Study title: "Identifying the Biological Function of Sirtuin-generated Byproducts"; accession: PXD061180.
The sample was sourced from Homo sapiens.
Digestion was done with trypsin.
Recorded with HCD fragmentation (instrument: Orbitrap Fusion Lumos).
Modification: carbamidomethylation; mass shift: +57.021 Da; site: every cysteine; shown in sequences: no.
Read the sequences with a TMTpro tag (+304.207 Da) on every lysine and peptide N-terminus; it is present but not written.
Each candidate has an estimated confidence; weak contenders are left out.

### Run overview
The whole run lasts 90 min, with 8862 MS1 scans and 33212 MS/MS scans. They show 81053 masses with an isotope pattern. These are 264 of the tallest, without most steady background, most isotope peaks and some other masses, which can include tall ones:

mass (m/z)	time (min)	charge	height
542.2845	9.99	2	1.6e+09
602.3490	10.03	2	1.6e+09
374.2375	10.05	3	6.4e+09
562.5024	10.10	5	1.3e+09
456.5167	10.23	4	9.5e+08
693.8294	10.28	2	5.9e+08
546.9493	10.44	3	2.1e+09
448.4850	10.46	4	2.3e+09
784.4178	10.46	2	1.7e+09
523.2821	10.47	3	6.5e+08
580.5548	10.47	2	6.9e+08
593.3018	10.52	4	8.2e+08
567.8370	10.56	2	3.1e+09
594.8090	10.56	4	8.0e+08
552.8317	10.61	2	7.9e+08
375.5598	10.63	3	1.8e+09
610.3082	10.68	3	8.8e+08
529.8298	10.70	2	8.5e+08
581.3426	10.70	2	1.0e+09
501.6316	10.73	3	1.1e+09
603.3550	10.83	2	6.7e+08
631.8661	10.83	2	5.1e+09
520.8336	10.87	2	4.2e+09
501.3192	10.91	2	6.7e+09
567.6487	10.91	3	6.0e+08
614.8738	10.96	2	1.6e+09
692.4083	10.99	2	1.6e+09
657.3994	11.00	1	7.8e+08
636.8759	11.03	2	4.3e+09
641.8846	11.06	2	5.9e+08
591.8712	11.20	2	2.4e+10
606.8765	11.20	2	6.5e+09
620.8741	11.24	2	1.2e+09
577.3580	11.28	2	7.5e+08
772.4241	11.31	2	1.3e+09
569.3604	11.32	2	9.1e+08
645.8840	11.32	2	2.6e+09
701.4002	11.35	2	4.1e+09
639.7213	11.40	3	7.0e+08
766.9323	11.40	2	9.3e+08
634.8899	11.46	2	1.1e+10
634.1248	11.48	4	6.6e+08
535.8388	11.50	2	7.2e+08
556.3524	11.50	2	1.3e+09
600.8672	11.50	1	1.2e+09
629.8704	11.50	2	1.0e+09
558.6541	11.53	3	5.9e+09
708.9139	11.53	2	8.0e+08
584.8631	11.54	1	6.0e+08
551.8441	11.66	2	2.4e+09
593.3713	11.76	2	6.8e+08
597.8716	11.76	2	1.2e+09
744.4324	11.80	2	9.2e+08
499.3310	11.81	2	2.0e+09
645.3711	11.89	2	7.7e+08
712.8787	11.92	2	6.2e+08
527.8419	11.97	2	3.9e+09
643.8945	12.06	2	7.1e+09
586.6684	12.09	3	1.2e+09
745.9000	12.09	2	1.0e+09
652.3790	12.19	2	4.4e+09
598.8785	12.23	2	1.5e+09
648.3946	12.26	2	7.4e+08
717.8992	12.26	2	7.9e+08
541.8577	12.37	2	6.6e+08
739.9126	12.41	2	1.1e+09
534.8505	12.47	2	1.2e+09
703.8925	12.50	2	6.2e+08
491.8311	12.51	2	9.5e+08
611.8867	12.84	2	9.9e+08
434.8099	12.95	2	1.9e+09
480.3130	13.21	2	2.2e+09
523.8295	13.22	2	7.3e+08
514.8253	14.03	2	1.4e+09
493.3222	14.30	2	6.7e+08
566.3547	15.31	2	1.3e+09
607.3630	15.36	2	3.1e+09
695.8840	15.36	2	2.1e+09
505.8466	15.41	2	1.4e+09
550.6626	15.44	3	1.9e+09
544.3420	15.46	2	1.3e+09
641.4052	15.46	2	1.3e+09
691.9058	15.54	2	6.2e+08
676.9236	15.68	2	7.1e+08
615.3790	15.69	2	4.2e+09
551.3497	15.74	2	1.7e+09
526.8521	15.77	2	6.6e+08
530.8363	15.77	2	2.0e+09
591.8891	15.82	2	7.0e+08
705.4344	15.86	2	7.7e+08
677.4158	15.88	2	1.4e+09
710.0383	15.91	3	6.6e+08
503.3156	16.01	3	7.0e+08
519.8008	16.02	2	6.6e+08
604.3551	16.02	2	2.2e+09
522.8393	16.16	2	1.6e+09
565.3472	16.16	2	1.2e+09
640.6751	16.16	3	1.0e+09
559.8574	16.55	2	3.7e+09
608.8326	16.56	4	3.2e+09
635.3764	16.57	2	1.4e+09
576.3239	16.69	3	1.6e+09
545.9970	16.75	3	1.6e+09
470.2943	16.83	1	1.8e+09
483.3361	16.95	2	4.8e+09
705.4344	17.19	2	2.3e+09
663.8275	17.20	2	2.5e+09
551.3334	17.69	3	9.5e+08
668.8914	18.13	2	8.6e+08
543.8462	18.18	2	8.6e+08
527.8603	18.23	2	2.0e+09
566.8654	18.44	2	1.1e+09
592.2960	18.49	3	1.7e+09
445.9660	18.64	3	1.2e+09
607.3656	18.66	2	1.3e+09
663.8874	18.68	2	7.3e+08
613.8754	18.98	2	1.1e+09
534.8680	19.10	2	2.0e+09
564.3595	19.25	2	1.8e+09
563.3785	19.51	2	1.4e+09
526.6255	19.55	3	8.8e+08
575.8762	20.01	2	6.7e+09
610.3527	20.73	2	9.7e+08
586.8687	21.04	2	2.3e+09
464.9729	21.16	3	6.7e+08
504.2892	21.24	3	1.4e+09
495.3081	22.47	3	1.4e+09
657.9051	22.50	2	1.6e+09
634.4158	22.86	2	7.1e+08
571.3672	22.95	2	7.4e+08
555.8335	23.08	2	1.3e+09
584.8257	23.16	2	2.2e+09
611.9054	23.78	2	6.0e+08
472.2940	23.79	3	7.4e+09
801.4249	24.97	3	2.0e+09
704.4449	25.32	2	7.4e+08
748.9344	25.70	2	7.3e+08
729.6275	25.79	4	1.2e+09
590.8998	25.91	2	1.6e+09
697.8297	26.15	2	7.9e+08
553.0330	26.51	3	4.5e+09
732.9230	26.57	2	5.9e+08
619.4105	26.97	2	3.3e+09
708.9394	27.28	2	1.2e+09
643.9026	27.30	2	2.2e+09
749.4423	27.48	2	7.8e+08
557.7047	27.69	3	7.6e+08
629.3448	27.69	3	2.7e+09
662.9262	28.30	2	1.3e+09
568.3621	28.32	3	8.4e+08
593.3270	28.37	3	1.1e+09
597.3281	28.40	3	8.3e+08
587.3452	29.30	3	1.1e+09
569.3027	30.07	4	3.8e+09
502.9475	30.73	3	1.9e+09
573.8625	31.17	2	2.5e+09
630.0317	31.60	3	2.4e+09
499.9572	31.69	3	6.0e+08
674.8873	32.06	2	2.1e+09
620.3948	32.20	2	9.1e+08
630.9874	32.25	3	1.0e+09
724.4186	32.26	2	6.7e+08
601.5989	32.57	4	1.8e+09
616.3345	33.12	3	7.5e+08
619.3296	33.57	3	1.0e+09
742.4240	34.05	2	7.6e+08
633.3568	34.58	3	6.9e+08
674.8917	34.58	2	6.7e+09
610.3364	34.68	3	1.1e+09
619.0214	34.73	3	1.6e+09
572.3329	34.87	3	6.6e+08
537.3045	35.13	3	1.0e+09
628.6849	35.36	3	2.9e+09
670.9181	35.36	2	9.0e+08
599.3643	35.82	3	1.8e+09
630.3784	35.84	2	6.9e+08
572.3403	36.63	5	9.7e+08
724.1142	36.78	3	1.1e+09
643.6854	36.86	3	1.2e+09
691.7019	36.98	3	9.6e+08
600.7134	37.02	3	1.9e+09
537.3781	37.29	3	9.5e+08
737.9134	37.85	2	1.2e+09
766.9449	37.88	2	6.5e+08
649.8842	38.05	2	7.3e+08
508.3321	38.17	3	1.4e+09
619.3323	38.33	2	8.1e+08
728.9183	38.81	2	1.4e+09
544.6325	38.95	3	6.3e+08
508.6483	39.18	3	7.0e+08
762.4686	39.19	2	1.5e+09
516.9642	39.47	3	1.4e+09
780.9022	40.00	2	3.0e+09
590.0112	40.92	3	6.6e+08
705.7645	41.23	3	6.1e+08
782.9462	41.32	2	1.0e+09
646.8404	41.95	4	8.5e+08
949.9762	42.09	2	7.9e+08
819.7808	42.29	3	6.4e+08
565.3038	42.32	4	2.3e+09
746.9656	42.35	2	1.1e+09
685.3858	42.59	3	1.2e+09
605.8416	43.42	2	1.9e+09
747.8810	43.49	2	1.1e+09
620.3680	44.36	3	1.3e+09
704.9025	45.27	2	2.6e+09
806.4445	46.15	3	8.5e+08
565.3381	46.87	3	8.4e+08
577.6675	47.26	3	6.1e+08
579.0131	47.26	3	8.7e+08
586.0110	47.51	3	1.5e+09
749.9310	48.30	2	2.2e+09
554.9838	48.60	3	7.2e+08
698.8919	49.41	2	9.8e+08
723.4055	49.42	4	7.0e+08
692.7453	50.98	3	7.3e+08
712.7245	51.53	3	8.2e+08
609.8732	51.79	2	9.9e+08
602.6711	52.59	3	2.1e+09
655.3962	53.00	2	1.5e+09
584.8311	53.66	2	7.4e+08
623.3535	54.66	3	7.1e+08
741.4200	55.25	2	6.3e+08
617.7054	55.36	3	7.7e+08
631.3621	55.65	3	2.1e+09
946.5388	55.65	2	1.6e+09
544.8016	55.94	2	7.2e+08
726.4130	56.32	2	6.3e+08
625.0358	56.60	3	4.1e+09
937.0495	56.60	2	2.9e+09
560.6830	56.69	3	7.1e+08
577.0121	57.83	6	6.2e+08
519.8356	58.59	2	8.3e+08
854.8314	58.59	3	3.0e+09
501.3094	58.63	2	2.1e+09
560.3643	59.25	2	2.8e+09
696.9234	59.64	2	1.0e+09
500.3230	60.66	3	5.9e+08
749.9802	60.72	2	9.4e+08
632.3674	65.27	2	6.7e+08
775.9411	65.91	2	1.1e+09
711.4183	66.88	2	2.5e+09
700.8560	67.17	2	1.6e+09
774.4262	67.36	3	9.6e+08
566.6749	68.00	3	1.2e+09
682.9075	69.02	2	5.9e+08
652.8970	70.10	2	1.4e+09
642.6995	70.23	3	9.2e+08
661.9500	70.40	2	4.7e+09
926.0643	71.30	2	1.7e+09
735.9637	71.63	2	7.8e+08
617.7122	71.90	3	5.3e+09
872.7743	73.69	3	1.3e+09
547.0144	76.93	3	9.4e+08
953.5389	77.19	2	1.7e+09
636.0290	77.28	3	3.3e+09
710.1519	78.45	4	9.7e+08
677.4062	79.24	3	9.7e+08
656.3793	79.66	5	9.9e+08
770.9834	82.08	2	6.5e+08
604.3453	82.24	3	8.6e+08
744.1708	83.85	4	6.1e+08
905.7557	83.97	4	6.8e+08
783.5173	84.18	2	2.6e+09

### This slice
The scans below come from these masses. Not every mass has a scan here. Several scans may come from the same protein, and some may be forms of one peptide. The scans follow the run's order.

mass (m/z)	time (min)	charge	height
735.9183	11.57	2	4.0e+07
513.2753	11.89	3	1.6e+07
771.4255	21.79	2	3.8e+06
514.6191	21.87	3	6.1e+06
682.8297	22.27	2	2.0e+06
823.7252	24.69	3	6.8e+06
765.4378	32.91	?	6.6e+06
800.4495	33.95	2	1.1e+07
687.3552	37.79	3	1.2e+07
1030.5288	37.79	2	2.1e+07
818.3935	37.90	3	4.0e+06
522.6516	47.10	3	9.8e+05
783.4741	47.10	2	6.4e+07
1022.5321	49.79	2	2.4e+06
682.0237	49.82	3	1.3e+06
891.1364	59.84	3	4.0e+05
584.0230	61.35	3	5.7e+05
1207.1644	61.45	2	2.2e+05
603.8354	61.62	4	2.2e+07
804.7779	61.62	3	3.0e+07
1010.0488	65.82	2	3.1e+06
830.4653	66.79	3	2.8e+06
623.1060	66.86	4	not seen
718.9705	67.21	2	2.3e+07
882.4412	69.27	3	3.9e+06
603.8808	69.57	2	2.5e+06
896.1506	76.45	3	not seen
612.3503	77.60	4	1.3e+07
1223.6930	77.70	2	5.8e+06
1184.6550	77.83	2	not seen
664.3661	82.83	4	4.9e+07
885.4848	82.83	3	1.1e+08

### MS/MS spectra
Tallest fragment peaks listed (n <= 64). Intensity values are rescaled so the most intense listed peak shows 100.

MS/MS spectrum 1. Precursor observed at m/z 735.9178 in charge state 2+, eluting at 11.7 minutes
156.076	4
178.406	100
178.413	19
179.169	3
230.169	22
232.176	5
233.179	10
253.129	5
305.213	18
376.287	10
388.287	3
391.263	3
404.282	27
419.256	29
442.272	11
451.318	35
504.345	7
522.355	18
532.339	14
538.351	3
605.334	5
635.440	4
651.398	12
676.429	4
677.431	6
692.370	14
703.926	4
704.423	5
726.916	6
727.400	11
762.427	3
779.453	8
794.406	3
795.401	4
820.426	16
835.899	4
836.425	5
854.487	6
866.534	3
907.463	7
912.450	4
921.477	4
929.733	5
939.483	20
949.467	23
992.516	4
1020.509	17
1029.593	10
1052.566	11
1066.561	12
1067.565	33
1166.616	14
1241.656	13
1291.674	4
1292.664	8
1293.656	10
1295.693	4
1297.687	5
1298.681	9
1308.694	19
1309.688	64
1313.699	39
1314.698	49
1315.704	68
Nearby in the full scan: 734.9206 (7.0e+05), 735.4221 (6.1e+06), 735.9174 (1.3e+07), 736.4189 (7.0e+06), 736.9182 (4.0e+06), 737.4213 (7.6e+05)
Best hit: NICQEAK, probability 0.99
Marked peaks:
y_1 451.318
y_2 522.355
y_3 651.398
y_4 779.453
y_5 939.483
y_6 1052.566
b_1 419.256
b_2 532.339
b_3 692.370
b_4 820.426
b_5 949.467
b_6 1020.509
y_4-NH3 762.427
y_5-H2O 921.477
a_1 391.263
a_2 504.345
a_6 992.516
precursor-NH3 2+ 727.400
intact tag 305.213

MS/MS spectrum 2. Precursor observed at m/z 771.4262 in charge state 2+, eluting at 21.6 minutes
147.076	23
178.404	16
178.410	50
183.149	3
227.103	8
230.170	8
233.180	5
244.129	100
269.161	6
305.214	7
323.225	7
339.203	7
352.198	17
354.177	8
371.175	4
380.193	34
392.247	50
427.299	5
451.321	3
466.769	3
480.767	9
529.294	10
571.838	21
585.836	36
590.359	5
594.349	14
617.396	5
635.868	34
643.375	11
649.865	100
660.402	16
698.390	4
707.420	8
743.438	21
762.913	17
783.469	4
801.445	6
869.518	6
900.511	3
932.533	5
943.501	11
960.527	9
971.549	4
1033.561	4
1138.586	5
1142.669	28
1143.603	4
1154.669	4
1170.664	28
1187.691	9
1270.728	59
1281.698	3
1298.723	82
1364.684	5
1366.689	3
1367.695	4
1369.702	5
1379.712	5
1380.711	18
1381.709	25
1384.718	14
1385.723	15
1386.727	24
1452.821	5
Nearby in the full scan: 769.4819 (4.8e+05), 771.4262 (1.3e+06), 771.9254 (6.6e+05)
Best hit: ERPLCPLQPQ, probability 0.90 or REPLCPLQPQ, probability 0.10
The order of two neighbouring residues is in doubt.
Marked peaks, taking the likeliest candidate:
y_1 147.076
y_2 244.129
b_2 590.359
b_5 960.527
b_5 2+ 480.767
b_6 2+ 529.294
b_7 1170.664
b_7 2+ 585.836
b_8 1298.723
b_8 2+ 649.865
b_9 2+ 698.390
y_2-NH3 227.103
y_3-H2O 354.177
b_4-NH3 783.469
b_5-NH3 943.501
b_8-NH3 1281.698
a_5 932.533
a_7 1142.669
a_8 1270.728
precursor-NH3 2+ 762.913
internal PLQ 339.203
internal PLC 371.175
intact tag 305.214

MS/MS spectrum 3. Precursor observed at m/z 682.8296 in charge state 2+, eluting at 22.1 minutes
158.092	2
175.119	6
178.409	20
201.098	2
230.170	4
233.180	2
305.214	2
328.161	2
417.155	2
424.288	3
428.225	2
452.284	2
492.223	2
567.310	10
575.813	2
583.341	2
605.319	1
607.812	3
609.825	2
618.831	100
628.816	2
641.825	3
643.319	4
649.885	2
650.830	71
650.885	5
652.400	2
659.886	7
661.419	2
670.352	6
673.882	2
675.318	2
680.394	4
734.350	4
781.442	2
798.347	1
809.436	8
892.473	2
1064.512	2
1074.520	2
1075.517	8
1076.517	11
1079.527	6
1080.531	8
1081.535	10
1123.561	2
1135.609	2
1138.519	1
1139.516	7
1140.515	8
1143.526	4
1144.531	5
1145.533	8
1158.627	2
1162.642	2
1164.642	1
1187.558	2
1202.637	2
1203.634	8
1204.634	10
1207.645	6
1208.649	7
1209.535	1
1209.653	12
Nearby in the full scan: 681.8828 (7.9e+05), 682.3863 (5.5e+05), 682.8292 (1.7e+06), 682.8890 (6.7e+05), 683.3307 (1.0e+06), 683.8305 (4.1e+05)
Best hit: FDIEM(+15.99)SM(+15.99)R, probability 0.90
Marked peaks:
y_1 175.119
y_6 798.347
b_1 452.284
b_2 567.310
b_3 680.394
b_4 809.436
y_1-NH3 158.092
y_4-CH4SO 492.223
y_6-CH4SO 734.350
b_5-CH4SO 892.473
a_1 424.288
a_3 652.400
a_4 781.442
precursor-CH4SO 2+ 650.830
intact tag 305.214

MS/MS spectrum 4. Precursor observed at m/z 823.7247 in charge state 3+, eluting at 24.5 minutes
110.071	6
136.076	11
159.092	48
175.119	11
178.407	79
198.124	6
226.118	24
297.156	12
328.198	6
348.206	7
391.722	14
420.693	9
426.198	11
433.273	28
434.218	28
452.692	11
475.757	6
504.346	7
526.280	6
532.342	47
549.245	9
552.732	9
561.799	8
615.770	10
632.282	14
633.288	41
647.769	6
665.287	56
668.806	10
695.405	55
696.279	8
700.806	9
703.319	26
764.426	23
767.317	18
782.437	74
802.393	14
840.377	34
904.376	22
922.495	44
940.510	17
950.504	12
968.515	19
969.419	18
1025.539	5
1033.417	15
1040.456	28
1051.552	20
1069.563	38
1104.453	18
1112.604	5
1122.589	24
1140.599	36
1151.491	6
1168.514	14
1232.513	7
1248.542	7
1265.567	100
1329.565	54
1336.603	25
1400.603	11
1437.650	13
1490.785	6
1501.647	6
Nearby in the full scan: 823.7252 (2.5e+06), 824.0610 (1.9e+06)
Best hit: QVYSWTAPQAEHAM(+15.99)DCVR, probability 0.99
Marked peaks:
y_1 175.119
y_3 434.218
y_4 549.245
y_5 696.279
y_6 767.317
y_7 904.376
y_7 2+ 452.692
y_8 1033.417
y_9 1104.453
y_9 2+ 552.732
y_10 1232.513
y_11 1329.565
y_11 2+ 665.287
y_12 1400.603
y_12 2+ 700.806
y_13 1501.647
y_16 2+ 969.419
b_1 433.273
b_2 532.342
b_3 695.405
b_4 782.437
b_5 968.515
b_6 1069.563
b_7 1140.599
y_5-CH4SO 632.282
y_6-CH4SO 703.319
y_7-CH4SO 840.377
y_7-CH4SO 2+ 420.693
y_9-CH4SO 1040.456
y_10-CH4SO 1168.514
y_11-CH4SO 1265.567
y_11-CH4SO 2+ 633.288
y_12-CH4SO 1336.603
y_12-CH4SO 2+ 668.806
y_13-CH4SO 1437.650
b_4-H2O 764.426
b_5-H2O 950.504
b_6-H2O 1051.552
b_7-H2O 1122.589
a_2 504.346
a_7 1112.604
precursor-CH4SO 3+ 802.393
internal PQ-CO 198.124
internal PQ 226.118
internal APQ 297.156
internal PQAE 426.198
Imm-H 110.071
Imm-Y 136.076
Imm-W 159.092

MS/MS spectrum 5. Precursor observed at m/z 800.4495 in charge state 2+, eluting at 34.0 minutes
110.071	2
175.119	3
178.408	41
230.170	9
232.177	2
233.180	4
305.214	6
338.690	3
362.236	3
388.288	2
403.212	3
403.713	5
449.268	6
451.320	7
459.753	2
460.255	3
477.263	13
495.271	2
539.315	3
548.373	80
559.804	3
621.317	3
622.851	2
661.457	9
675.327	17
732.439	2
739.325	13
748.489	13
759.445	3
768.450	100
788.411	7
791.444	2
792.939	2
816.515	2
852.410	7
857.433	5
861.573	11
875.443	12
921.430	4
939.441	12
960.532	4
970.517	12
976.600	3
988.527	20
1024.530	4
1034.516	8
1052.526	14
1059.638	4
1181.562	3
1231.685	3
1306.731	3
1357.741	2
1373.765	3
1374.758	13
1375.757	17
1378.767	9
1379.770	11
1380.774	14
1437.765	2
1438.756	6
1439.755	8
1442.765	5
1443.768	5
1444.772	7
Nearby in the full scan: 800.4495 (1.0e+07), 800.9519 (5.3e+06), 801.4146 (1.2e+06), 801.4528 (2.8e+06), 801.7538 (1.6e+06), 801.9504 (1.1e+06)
Best hit: GDM(+15.99)DISLPK, probability 0.99
Marked peaks:
y_1 451.320
y_2 548.373
y_3 661.457
y_4 748.489
y_5 861.573
y_6 976.600
b_1 362.236
b_2 477.263
b_4 739.325
b_5 852.410
b_6 939.441
b_7 1052.526
y_7-CH4SO 1059.638
b_4-CH4SO 675.327
b_5-CH4SO 788.411
b_6-CH4SO 875.443
b_6-H2O 921.430
b_7-CH4SO 988.527
b_7-H2O 1034.516
a_2 449.268
a_7 1024.530
precursor-CH4SO 2+ 768.450
precursor-H2O 2+ 791.444
intact tag 305.214

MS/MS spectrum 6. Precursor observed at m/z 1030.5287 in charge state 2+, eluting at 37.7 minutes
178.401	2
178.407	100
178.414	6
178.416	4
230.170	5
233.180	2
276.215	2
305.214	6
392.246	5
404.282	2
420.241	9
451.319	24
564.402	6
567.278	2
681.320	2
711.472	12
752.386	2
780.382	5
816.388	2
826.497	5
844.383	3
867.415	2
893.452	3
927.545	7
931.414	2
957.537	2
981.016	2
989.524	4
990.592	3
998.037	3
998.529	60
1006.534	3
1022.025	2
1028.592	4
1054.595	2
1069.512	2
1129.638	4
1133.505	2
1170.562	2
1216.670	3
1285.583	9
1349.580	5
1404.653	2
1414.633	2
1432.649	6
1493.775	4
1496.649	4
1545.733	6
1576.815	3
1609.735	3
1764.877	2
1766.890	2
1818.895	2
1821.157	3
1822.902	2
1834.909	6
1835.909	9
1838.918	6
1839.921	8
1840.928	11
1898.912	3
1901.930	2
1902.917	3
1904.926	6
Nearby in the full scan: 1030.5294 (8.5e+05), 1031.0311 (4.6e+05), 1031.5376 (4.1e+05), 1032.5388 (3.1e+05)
Best hit: DM(+15.99)GGYSTTTDFIK, probability 0.99
Marked peaks:
y_1 451.319
y_2 564.402
y_3 711.472
y_4 826.497
y_5 927.545
y_6 1028.592
y_7 1129.638
y_8 1216.670
y_11 1493.775
b_1 420.241
b_2 567.278
b_4 681.320
b_5 844.383
b_6 931.414
b_8 1133.505
b_10 1349.580
b_11 1496.649
b_12 1609.735
y_12-CH4SO 1576.815
b_5-CH4SO 780.382
b_6-CH4SO 867.415
b_8-CH4SO 1069.512
b_9-CH4SO 1170.562
b_10-CH4SO 1285.583
b_11-CH4SO 1432.649
b_12-CH4SO 1545.733
a_1 392.246
a_5 816.388
precursor-CH4SO 2+ 998.529
intact tag 305.214

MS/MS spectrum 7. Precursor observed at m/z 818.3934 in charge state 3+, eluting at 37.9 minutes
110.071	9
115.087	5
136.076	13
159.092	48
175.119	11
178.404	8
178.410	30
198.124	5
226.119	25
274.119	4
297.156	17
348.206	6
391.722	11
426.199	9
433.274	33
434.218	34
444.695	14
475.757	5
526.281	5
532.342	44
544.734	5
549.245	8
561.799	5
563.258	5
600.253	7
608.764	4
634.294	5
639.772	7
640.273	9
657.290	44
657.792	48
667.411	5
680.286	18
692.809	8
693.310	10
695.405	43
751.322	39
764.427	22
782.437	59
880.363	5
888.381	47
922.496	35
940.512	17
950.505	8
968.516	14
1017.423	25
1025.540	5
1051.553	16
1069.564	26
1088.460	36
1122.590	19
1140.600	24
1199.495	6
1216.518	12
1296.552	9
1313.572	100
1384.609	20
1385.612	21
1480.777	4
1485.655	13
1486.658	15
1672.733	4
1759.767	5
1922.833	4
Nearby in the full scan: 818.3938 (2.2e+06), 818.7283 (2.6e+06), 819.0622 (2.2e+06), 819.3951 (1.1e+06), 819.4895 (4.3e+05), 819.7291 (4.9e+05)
Compared with scan 4, this peptide measures about 15.99 Da lighter. Shared peaks include that scan's b_3, b_4, b_5, b_6, b_7, y_1, y_3 and y_4. Moved by the same mass, divided by the ion's charge: that scan's y_5 to 680.286, y_6 to 751.322, y_7 to 888.381, y_7 2+ to 444.695, y_8 to 1017.423.
Best hit: QVYSWTAPQAEHAMDCVR, probability 0.99
Marked peaks:
y_1 175.119
y_3 434.218
y_4 549.245
y_5 680.286
y_6 751.322
y_7 888.381
y_7 2+ 444.695
y_8 1017.423
y_9 1088.460
y_9 2+ 544.734
y_10 1216.518
y_10 2+ 608.764
y_11 1313.572
y_11 2+ 657.290
y_12 1384.609
y_12 2+ 692.809
y_13 1485.655
b_1 433.274
b_2 532.342
b_3 695.405
b_4 782.437
b_5 968.516
b_6 1069.564
b_7 1140.600
y_10-NH3 1199.495
y_10-NH3 2+ 600.253
y_11-NH3 1296.552
b_4-H2O 764.427
b_5-H2O 950.505
b_6-H2O 1051.553
b_7-H2O 1122.590
a_3 667.411
internal PQ-CO 198.124
internal PQ 226.119
internal SW 274.119
internal APQ 297.156
internal PQAE 426.199
internal PQAEH 563.258
internal PQAEHA 634.294
Imm-H 110.071
Imm-Y 136.076
Imm-W 159.092
y_11 2+ isotope 657.792
y_12 2+ isotope 693.310
y_12 isotope 1385.612
y_13 isotope 1486.658

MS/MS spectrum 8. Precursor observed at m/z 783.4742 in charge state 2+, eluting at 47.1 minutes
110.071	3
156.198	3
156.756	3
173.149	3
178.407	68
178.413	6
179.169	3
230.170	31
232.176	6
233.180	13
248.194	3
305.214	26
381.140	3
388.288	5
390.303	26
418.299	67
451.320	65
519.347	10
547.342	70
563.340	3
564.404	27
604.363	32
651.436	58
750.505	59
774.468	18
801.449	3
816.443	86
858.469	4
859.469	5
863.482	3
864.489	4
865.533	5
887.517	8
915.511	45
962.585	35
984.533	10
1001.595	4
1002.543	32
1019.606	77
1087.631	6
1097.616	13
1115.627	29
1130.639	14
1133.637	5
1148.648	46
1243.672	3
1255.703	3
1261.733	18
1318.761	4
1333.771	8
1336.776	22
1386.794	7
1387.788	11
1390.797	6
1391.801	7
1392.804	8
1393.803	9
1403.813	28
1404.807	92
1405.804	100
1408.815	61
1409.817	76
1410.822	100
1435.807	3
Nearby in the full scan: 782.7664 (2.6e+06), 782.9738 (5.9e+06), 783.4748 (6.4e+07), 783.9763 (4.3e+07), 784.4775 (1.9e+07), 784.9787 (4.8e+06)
Best hit: LEGPDVSLK, probability 0.99
Marked peaks:
y_1 451.320
y_2 564.404
y_3 651.436
y_4 750.505
y_5 865.533
y_6 962.585
y_7 1019.606
y_8 1148.648
b_1 418.299
b_2 547.342
b_3 604.363
b_5 816.443
b_6 915.511
b_7 1002.543
b_8 1115.627
y_7-H2O 1001.595
y_8-H2O 1130.639
b_7-H2O 984.533
b_8-H2O 1097.616
a_1 390.303
a_2 519.347
a_6 887.517
a_8 1087.631
precursor-H2O 2+ 774.468
intact tag 305.214

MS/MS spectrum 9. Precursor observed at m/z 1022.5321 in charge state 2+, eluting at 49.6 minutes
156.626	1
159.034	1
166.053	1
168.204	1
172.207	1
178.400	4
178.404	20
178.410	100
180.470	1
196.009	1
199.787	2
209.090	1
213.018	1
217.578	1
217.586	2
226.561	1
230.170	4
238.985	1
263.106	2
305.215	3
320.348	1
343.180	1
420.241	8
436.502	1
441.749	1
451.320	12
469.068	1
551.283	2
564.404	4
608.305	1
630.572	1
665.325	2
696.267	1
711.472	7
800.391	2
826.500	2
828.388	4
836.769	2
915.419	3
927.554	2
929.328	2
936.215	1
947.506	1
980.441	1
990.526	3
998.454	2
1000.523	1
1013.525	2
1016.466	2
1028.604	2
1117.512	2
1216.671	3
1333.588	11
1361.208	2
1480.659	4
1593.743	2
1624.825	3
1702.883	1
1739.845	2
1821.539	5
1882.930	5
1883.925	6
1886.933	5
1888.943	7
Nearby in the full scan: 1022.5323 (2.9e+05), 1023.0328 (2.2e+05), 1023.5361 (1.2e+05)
Compared with scan 6, the neutral mass is about 15.99 Da lighter. Recurring here: that scan's b_1, y_1, y_2, y_3, y_4, y_5, y_6 and y_8. Shifted by that mass: that scan's b_2 to 551.283, b_4 to 665.325, b_5 to 828.388, b_6 to 915.419, b_8 to 1117.512.
Best hit: DMGGYSTTTDFIK, probability 0.99
Marked peaks:
y_1 451.320
y_2 564.404
y_3 711.472
y_4 826.500
y_5 927.554
y_6 1028.604
y_8 1216.671
y_12 1624.825
b_1 420.241
b_2 551.283
b_3 608.305
b_4 665.325
b_5 828.388
b_6 915.419
b_7 1016.466
b_8 1117.512
b_10 1333.588
b_11 1480.659
b_12 1593.743
b_7-H2O 998.454
a_5 800.391
precursor-H2O 2+ 1013.525
intact tag 305.215

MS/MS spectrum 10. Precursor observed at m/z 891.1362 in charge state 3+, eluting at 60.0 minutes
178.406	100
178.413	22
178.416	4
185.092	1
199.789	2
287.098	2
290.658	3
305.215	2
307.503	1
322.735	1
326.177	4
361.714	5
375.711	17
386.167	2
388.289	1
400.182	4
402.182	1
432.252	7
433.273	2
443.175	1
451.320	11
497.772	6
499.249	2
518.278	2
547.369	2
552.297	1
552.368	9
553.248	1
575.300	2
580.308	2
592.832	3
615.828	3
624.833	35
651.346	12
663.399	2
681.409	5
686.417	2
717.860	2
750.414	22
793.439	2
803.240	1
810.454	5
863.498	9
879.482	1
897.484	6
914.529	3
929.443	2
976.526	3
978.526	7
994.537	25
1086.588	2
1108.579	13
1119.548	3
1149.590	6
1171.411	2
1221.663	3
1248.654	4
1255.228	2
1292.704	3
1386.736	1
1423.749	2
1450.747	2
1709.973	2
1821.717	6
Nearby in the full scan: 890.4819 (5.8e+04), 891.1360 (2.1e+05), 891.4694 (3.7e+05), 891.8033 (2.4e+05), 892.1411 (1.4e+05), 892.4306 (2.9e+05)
Best hit: GAM(+15.99)AVIDGNVMAINPSEETK, probability 0.99
Marked peaks:
y_1 451.320
y_2 552.368
y_3 681.409
y_4 810.454
y_5 897.484
y_6 994.537
y_6 2+ 497.772
y_7 1108.579
y_8 1221.663
y_9 1292.704
y_10 1423.749
b_2 433.273
b_3 580.308
b_4 651.346
b_5 750.414
b_6 863.498
b_7 978.526
b_9 1149.590
b_10 1248.654
b_12 1450.747
y_3-H2O 663.399
y_5-H2O 879.482
y_6-H2O 976.526
b_5-CH4SO 686.417
b_7-CH4SO 914.529
b_12-CH4SO 1386.736
internal DGN 287.098
internal DGNV 386.167
internal IDGN 400.182
internal GNVM 402.182
internal PSEE 443.175
intact tag 305.215

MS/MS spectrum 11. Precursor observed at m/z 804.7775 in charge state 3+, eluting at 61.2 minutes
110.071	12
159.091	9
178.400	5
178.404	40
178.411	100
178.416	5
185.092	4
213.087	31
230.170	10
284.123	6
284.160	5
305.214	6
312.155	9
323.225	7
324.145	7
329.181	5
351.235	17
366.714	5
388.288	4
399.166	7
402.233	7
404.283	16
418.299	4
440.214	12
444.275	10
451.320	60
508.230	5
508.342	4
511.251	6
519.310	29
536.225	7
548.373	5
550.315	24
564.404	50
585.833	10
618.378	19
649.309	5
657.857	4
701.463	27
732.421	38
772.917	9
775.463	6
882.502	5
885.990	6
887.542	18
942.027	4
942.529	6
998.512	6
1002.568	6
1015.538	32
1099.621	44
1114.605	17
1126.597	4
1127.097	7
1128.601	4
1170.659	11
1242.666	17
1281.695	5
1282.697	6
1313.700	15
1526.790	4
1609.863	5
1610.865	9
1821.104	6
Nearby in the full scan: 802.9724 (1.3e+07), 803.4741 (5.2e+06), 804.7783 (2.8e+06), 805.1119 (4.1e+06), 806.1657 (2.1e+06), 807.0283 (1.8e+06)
Best hit: VDVNAPDVQAPDWHLK, probability 0.99
Marked peaks:
y_1 451.320
y_2 564.404
y_3 701.463
y_3 2+ 351.235
y_4 887.542
y_4 2+ 444.275
y_5 1002.568
y_6 1099.621
y_6 2+ 550.315
y_7 1170.659
y_7 2+ 585.833
y_11 1609.863
b_1 404.283
b_2 519.310
b_3 618.378
b_4 732.421
b_7 1015.538
b_8 1114.605
b_9 1242.666
b_10 1313.700
y_8-NH3 1281.695
b_6-H2O 882.502
b_7-NH3 998.512
internal PD-CO 185.092
internal PD 213.087
internal APD 284.123
internal PDV 312.155
internal WH 324.145
internal PDW 399.166
internal PDVQ 440.214
internal PDVQA 511.251
internal PDWH 536.225
internal PDWHL 649.309
Imm-H 110.071
Imm-W 159.091
intact tag 305.214
y_8-NH3 isotope 1282.697
y_11 isotope 1610.865

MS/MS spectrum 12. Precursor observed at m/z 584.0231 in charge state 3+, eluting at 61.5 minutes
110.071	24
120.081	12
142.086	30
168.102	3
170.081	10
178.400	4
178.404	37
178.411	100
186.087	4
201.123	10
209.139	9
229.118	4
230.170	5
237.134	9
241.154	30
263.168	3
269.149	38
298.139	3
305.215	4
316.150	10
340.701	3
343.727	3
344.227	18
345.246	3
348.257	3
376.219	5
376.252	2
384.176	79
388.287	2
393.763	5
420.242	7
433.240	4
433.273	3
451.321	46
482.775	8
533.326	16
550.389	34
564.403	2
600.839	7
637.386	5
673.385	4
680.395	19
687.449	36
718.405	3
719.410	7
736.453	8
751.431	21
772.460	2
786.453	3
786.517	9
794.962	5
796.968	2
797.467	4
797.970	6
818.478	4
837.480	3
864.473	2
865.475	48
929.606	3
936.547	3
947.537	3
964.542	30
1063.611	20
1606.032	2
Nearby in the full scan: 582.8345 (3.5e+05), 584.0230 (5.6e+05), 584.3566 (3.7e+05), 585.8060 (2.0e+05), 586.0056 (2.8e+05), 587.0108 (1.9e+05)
Best hit: DLFANVVHVK, probability 0.99
Marked peaks:
y_1 451.321
y_2 550.389
y_3 687.449
y_3 2+ 344.227
y_4 786.517
y_4 2+ 393.763
b_1 420.242
b_2 533.326
b_3 680.395
b_4 751.431
b_5 865.475
b_6 964.542
b_7 1063.611
b_8 2+ 600.839
a_5 837.480
a_6 936.547
internal AN 186.087
internal VH-CO 209.139
internal VH 237.134
Imm-H 110.071
Imm-F 120.081
intact tag 305.215

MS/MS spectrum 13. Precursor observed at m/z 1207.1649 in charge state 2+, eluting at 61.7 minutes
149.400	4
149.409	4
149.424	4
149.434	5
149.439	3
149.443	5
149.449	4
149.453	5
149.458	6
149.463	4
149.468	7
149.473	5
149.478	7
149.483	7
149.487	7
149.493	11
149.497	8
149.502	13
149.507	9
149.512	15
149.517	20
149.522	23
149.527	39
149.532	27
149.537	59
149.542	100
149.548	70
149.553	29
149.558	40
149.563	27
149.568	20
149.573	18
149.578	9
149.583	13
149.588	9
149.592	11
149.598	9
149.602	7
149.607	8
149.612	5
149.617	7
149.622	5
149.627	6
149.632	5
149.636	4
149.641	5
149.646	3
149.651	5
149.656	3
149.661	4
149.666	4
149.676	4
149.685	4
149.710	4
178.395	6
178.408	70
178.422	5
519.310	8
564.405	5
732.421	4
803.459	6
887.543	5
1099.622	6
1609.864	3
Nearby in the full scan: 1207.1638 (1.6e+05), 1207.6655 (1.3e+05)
Best hit: VDVNAPDVQAPDWHLK at M+1, probability 0.50
Marked peaks:
y_2 564.405
y_4 887.543
y_6 1099.622
y_11 1609.864
b_2 519.310
b_4 732.421
b_5 803.459

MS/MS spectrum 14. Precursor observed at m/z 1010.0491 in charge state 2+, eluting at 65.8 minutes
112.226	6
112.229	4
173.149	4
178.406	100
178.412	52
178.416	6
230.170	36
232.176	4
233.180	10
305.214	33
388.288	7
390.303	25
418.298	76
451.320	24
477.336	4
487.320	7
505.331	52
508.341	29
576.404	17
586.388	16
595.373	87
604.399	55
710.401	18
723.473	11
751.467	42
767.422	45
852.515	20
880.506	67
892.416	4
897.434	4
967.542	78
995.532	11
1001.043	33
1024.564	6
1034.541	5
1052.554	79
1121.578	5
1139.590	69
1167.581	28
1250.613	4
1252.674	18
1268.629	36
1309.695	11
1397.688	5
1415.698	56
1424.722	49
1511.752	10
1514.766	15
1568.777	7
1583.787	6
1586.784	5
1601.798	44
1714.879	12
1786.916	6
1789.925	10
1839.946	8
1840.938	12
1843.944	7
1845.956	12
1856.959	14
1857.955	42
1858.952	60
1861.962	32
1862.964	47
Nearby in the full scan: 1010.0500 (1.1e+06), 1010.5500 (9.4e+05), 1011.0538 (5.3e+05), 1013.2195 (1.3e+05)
Best hit: LSVFTDGDLGDSGK, probability 0.99
Marked peaks:
y_1 451.320
y_2 508.341
y_3 595.373
y_4 710.401
y_5 767.422
y_6 880.506
y_7 995.532
y_8 1052.554
y_9 1167.581
y_10 1268.629
y_11 1415.698
y_12 1514.766
y_13 1601.798
b_1 418.298
b_2 505.331
b_3 604.399
b_4 751.467
b_5 852.515
b_6 967.542
b_7 1024.564
b_8 1139.590
b_9 1252.674
b_10 1309.695
b_11 1424.722
b_12 1511.752
b_13 1568.777
y_8-H2O 1034.541
y_10-H2O 1250.613
y_11-H2O 1397.688
y_13-H2O 1583.787
b_2-H2O 487.320
b_3-H2O 586.388
b_8-H2O 1121.578
a_1 390.303
a_2 477.336
a_3 576.404
a_4 723.473
precursor-H2O 2+ 1001.043
intact tag 305.214

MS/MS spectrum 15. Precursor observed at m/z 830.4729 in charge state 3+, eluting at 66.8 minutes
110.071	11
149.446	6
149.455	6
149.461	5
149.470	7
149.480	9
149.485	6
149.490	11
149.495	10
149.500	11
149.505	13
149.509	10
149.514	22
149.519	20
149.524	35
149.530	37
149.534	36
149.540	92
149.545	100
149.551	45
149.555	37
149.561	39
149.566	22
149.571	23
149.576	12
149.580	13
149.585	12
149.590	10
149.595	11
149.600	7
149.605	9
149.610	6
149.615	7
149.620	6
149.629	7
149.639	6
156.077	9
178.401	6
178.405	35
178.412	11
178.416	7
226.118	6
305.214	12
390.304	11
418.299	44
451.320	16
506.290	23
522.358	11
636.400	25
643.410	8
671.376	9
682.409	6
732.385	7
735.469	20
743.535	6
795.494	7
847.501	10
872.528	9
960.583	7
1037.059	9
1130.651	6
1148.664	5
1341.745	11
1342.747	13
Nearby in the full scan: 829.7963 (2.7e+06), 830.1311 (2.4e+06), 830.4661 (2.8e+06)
Best hit: LPQFGISTPGSDLHVNAK, probability 0.99
Marked peaks:
y_1 451.320
y_2 522.358
y_3 636.400
y_4 735.469
y_5 872.528
y_10 1341.745
y_10 2+ 671.376
b_1 418.299
b_3 643.410
b_5 847.501
b_6 960.583
b_8 1148.664
b_8-H2O 1130.651
a_1 390.304
Imm-H 110.071
intact tag 305.214
y_10 isotope 1342.747

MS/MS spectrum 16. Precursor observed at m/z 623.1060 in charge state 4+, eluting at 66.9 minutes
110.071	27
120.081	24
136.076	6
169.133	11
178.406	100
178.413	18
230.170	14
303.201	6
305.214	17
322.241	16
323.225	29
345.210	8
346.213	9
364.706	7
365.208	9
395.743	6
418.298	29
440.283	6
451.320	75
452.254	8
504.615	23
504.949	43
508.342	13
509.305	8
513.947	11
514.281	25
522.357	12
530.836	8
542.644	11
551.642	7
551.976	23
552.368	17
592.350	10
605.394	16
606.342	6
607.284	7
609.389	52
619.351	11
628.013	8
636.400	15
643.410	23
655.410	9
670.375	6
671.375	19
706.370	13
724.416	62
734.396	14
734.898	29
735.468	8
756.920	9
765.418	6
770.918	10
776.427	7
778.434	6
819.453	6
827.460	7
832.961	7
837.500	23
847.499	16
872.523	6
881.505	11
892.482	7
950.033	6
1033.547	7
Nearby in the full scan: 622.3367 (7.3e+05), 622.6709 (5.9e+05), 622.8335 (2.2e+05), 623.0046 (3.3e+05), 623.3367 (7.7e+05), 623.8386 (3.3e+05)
The same neutral mass as scan 15, at another charge and at about the same time. Recurring here: scan 15's b_3, b_5, y_1, y_2, y_3, y_4, y_5 and y_10 2+.
Best hit: LPQFGISTPGSDLHVNAK, probability 0.99
Marked peaks:
y_1 451.320
y_2 522.357
y_3 636.400
y_4 735.468
y_5 872.523
y_10 2+ 671.375
y_12 2+ 765.418
b_1 418.298
b_3 643.410
b_5 847.499
internal PGSDLH 607.284
Imm-H 110.071
Imm-F 120.081
intact tag 305.214

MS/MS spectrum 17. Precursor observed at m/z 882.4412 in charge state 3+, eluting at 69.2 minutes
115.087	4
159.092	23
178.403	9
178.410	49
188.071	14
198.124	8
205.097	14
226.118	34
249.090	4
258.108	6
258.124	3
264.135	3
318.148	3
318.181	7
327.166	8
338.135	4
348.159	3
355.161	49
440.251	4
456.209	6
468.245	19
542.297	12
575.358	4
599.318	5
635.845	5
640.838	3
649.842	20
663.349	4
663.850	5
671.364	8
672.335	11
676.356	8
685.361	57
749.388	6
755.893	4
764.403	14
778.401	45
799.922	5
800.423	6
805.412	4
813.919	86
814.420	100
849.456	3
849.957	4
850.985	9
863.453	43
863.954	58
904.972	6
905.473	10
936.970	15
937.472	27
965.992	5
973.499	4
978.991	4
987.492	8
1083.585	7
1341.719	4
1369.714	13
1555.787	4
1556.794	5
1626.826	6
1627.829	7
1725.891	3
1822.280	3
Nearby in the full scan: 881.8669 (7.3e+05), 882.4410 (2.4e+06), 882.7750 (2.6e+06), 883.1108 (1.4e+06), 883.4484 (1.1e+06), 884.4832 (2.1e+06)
Best hit: NRPPGAADNTAWAVM(+15.99)TPQELW, probability 0.99
Marked peaks:
y_1 205.097
y_2 318.181
y_5 672.335
b_2 575.358
b_8 1083.585
b_8 2+ 542.297
b_9 2+ 599.318
b_10 2+ 649.842
b_11 1369.714
b_11 2+ 685.361
b_12 1555.787
b_12 2+ 778.401
b_13 1626.826
b_13 2+ 813.919
b_14 1725.891
b_14 2+ 863.453
b_15 2+ 936.970
b_16 2+ 987.492
b_10-H2O 2+ 640.838
b_11-H2O 2+ 676.356
b_13-NH3 2+ 805.412
a_11 1341.719
internal PQ-CO 198.124
internal PQ 226.118
internal M(+15.99)T 249.090
internal QE 258.108
internal AW 258.124
internal AVM(+15.99) 318.148
internal TPQ 327.166
internal VM(+15.99)T 348.159
internal PQE 355.161
internal TPQE 456.209
internal PQEL 468.245
Imm-W 159.092
b_13 2+ isotope 814.420
b_14 2+ isotope 863.954
b_15 2+ isotope 937.472
b_12 isotope 1556.794
b_13 isotope 1627.829

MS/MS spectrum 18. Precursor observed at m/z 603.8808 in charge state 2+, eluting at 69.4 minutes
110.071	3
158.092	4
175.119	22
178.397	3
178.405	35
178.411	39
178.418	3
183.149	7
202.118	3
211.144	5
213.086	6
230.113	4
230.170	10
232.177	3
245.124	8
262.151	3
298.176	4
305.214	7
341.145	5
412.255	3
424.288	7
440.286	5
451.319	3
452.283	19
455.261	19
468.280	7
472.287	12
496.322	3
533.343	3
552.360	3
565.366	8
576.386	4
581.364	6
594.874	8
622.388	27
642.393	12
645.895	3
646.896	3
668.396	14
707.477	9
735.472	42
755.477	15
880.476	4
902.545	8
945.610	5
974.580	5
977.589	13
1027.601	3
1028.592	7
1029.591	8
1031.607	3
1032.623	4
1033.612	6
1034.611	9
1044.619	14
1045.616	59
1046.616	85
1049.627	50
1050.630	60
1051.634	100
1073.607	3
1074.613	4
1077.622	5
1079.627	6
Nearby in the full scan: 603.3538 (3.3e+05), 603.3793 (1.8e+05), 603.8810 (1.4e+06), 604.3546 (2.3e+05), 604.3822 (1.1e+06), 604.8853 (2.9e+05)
Best hit: FIGLPLSR, probability 0.99
Marked peaks:
y_1 175.119
y_2 262.151
y_4 472.287
y_6 642.393
y_7 755.477
b_1 452.283
b_2 565.366
b_3 622.388
b_4 735.472
b_6 945.610
y_1-NH3 158.092
y_2-NH3 245.124
y_4-NH3 455.261
a_1 424.288
a_4 707.477
precursor-H2O 2+ 594.874
internal PLS 298.176
intact tag 305.214

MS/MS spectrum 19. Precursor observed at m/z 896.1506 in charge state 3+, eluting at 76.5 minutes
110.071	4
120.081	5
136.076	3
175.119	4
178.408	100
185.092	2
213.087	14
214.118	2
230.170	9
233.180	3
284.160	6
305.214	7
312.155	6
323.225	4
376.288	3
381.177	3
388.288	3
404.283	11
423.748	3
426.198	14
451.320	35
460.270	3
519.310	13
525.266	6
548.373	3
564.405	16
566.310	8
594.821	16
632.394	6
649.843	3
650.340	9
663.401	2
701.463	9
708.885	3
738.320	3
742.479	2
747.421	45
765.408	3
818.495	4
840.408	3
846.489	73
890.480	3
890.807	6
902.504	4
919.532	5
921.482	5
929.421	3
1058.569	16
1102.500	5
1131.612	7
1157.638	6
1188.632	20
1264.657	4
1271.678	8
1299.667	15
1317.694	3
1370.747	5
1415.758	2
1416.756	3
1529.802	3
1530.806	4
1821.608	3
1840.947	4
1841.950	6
Best hit: VDIDVPDVNVQGPDW(+31.99)HLK, probability 0.90
Marked peaks:
y_1 451.320
y_2 564.405
y_3 701.463
y_4 919.532
y_4 2+ 460.270
y_6 1131.612
y_6 2+ 566.310
y_7 1188.632
y_7 2+ 594.821
y_9 1415.758
y_10 1529.802
y_10 2+ 765.408
y_13 1840.947
b_1 404.283
b_2 519.310
b_3 632.394
b_4 747.421
b_5 846.489
b_7 1058.569
b_8 1157.638
b_9 1271.678
b_10 1370.747
y_4-NH3 902.504
y_8-NH3 1299.667
y_8-H2O 2+ 649.843
y_8-NH3 2+ 650.340
a_1 376.288
a_5 818.495
precursor-NH3 3+ 890.480
internal PD-CO 185.092
internal PD 213.087
internal VN 214.118
internal DVP 312.155
internal PDVN 426.198
internal PDVNV 525.266
Imm-H 110.071
intact tag 305.214
precursor-NH3 3+ isotope 890.807
y_9 isotope 1416.756
y_10 isotope 1530.806
y_13 isotope 1841.950

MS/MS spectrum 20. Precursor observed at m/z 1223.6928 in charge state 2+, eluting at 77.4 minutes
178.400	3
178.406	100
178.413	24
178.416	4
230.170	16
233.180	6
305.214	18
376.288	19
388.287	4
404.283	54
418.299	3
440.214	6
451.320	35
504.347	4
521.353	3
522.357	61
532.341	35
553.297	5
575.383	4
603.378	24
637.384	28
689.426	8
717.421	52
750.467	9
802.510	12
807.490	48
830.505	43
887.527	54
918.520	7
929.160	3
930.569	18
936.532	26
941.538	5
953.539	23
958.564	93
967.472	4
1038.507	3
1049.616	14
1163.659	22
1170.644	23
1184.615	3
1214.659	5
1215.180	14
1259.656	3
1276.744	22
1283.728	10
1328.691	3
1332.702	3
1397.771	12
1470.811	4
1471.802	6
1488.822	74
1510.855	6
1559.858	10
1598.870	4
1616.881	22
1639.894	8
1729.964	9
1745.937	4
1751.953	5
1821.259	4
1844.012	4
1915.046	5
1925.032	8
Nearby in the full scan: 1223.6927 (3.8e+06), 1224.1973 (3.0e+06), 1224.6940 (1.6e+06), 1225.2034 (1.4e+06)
Best hit: VQANLGAPDINIEGLDAK, probability 0.99
Marked peaks:
y_1 451.320
y_2 522.357
y_3 637.384
y_4 750.467
y_5 807.490
y_6 936.532
y_7 1049.616
y_8 1163.659
y_9 1276.744
y_11 1488.822
y_12 1559.858
y_13 1616.881
y_14 1729.964
y_15 1844.012
y_16 1915.046
b_1 404.283
b_2 532.341
b_3 603.378
b_4 717.421
b_5 830.505
b_6 887.527
b_7 958.564
b_9 1170.644
b_10 1283.728
b_11 1397.771
b_12 1510.855
b_13 1639.894
b_16 1925.032
y_6-H2O 918.520
y_11-H2O 1470.811
y_11-NH3 1471.802
y_13-H2O 1598.870
b_7-NH3 941.538
a_1 376.288
a_2 504.347
a_3 575.383
a_4 689.426
a_5 802.510
a_7 930.569
precursor-NH3 2+ 1215.180
internal PDIN 440.214
internal PDINI 553.297
intact tag 305.214

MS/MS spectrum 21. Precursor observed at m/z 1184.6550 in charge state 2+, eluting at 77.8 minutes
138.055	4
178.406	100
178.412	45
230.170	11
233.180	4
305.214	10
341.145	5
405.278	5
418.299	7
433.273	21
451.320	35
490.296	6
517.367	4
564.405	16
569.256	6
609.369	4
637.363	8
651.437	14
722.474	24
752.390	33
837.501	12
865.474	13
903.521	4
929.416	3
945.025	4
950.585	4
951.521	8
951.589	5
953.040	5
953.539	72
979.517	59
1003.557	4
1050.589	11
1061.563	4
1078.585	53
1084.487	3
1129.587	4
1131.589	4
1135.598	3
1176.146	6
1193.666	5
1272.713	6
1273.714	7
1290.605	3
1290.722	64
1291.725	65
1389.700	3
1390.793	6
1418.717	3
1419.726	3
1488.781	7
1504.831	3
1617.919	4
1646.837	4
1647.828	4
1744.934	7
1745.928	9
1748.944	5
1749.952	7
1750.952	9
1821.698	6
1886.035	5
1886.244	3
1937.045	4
Best hit: QGFDLNVPGGEIDASLK, probability 0.99
Marked peaks:
y_1 451.320
y_2 564.405
y_3 651.437
y_4 722.474
y_5 837.501
y_6 950.585
y_9 1193.666
y_10 1290.722
b_1 433.273
b_2 490.296
b_3 637.363
b_4 752.390
b_5 865.474
b_6 979.517
b_7 1078.585
b_11 1418.717
b_13 1646.837
y_10-H2O 1272.713
b_7-NH3 1061.563
a_1 405.278
a_3 609.369
a_6 951.521
a_7 1050.589
precursor-NH3 2+ 1176.146
internal PGGE 341.145
internal PGGEID 569.256
intact tag 305.214
y_6 isotope 951.589
y_10-H2O isotope 1273.714
y_10 isotope 1291.725
b_11 isotope 1419.726
b_13 isotope 1647.828

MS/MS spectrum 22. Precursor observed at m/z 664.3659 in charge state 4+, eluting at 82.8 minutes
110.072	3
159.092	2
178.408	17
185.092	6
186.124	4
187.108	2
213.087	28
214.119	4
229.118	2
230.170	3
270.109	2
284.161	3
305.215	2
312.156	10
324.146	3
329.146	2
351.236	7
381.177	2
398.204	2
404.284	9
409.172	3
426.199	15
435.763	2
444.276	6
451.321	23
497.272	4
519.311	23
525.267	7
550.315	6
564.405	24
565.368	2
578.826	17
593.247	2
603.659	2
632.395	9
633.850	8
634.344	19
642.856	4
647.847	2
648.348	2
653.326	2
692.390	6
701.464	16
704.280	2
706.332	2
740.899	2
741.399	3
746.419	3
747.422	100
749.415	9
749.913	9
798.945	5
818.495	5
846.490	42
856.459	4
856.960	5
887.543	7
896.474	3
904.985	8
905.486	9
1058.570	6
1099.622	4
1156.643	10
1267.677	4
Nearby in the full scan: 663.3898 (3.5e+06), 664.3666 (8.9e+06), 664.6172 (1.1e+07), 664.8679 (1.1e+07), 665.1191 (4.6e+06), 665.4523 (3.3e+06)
Against scan 19, the neutral mass is about 32.00 Da lighter. Recurring here: that scan's b_2, b_3, b_4, b_5, b_7, y_1, y_2 and y_3. Shifted by that mass, divided by the ion's charge: scan 19's y_4 to 887.543, y_4 2+ to 444.276, y_6 to 1099.622, y_6 2+ to 550.315, y_7 to 1156.643.
Best hit: VDIDVPDVNVQGPDWHLK, probability 0.99
Marked peaks:
y_1 451.321
y_2 564.405
y_3 701.464
y_3 2+ 351.236
y_4 887.543
y_4 2+ 444.276
y_6 1099.622
y_6 2+ 550.315
y_7 1156.643
y_7 2+ 578.826
y_8 2+ 642.856
y_9 2+ 692.390
y_10 2+ 749.415
y_11 2+ 798.945
y_12 2+ 856.459
y_13 2+ 904.985
y_13 3+ 603.659
b_1 404.284
b_2 519.311
b_3 632.395
b_4 747.422
b_5 846.490
b_7 1058.570
y_4-NH3 2+ 435.763
y_8-NH3 1267.677
y_8-H2O 2+ 633.850
y_8-NH3 2+ 634.344
y_10-NH3 2+ 740.899
y_13-NH3 2+ 896.474
a_5 818.495
internal PD-CO 185.092
internal VN-CO 186.124
internal PD 213.087
internal VN 214.119
internal DI 229.118
internal GPD 270.109
internal DVP 312.156
internal WH 324.146
internal DVN 329.146
internal PDVN 426.199
internal PDVNV 525.267
internal PDVNVQ 653.326
Imm-H 110.072
Imm-W 159.092
intact tag 305.215
y_10-NH3 2+ isotope 741.399
y_10 2+ isotope 749.913
y_12 2+ isotope 856.960
y_13 2+ isotope 905.486

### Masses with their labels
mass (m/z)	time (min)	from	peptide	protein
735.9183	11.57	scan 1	NICQEAK	CLUH
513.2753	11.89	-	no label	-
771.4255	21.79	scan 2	ERPLCPLQPQ	CLUH
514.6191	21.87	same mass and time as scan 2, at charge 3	ERPLCPLQPQ	CLUH
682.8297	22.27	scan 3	FDIEM(+15.99)SM(+15.99)R	NLN
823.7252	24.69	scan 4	QVYSWTAPQAEHAM(+15.99)DCVR	CLUH
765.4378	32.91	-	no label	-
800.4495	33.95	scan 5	GDM(+15.99)DISLPK	AHNAK
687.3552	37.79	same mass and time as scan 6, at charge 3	DM(+15.99)GGYSTTTDFIK	IDH3B
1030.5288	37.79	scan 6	DM(+15.99)GGYSTTTDFIK	IDH3B
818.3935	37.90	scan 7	QVYSWTAPQAEHAMDCVR	CLUH
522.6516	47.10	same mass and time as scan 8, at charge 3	LEGPDVSLK	AHNAK
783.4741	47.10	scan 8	LEGPDVSLK	AHNAK
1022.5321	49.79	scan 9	DMGGYSTTTDFIK	IDH3B
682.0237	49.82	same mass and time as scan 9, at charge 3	DMGGYSTTTDFIK	IDH3B
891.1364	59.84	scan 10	GAM(+15.99)AVIDGNVMAINPSEETK	CLUH
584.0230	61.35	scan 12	DLFANVVHVK	IDH3B
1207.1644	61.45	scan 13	VDVNAPDVQAPDWHLK at M+1 (uncertain)	AHNAK, if the peptide is right
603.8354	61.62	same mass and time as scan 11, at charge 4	VDVNAPDVQAPDWHLK	AHNAK
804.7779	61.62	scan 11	VDVNAPDVQAPDWHLK	AHNAK
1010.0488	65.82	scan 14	LSVFTDGDLGDSGK	CLUH
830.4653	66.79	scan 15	LPQFGISTPGSDLHVNAK	AHNAK
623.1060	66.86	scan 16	LPQFGISTPGSDLHVNAK	AHNAK
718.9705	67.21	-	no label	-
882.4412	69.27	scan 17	NRPPGAADNTAWAVM(+15.99)TPQELW	CLUH
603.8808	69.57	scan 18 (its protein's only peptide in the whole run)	FIGLPLSR	CERS4 (rests on one peptide)
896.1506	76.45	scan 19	VDIDVPDVNVQGPDW(+31.99)HLK	AHNAK
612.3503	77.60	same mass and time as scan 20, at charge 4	VQANLGAPDINIEGLDAK	AHNAK
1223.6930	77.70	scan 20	VQANLGAPDINIEGLDAK	AHNAK
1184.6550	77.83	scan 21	QGFDLNVPGGEIDASLK	AHNAK
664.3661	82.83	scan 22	VDIDVPDVNVQGPDWHLK	AHNAK
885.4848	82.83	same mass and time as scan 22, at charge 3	VDIDVPDVNVQGPDWHLK	AHNAK

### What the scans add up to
- Scans 1, 2, 4, 7, 10, 14 and 17: 6 peptides of Clustered mitochondria protein homolog (CLUH, O75153). These scans cover residues 159-172, 196-205, 318-335, 396-415, 875-895 and 897-903 of its 1309 residues.
- Scans 5, 8, 11, 15, 16, 19, 20, 21 and 22: 7 peptides of Neuroblast differentiation-associated protein AHNAK (AHNAK, Q09666). These scans cover residues 2494-2509, 2876-2893, 4609-4617, 5040-5056, 5164-5181, 5273-5281 and 5408-5425 of its 5890 residues. Scan 13 may belong here too.
- Scans 6, 9 and 12: 2 peptides of Isocitrate dehydrogenase [NAD] subunit beta, mitochondrial (IDH3B, O43837). These scans cover residues 137-146 and 362-374 of its 385 residues.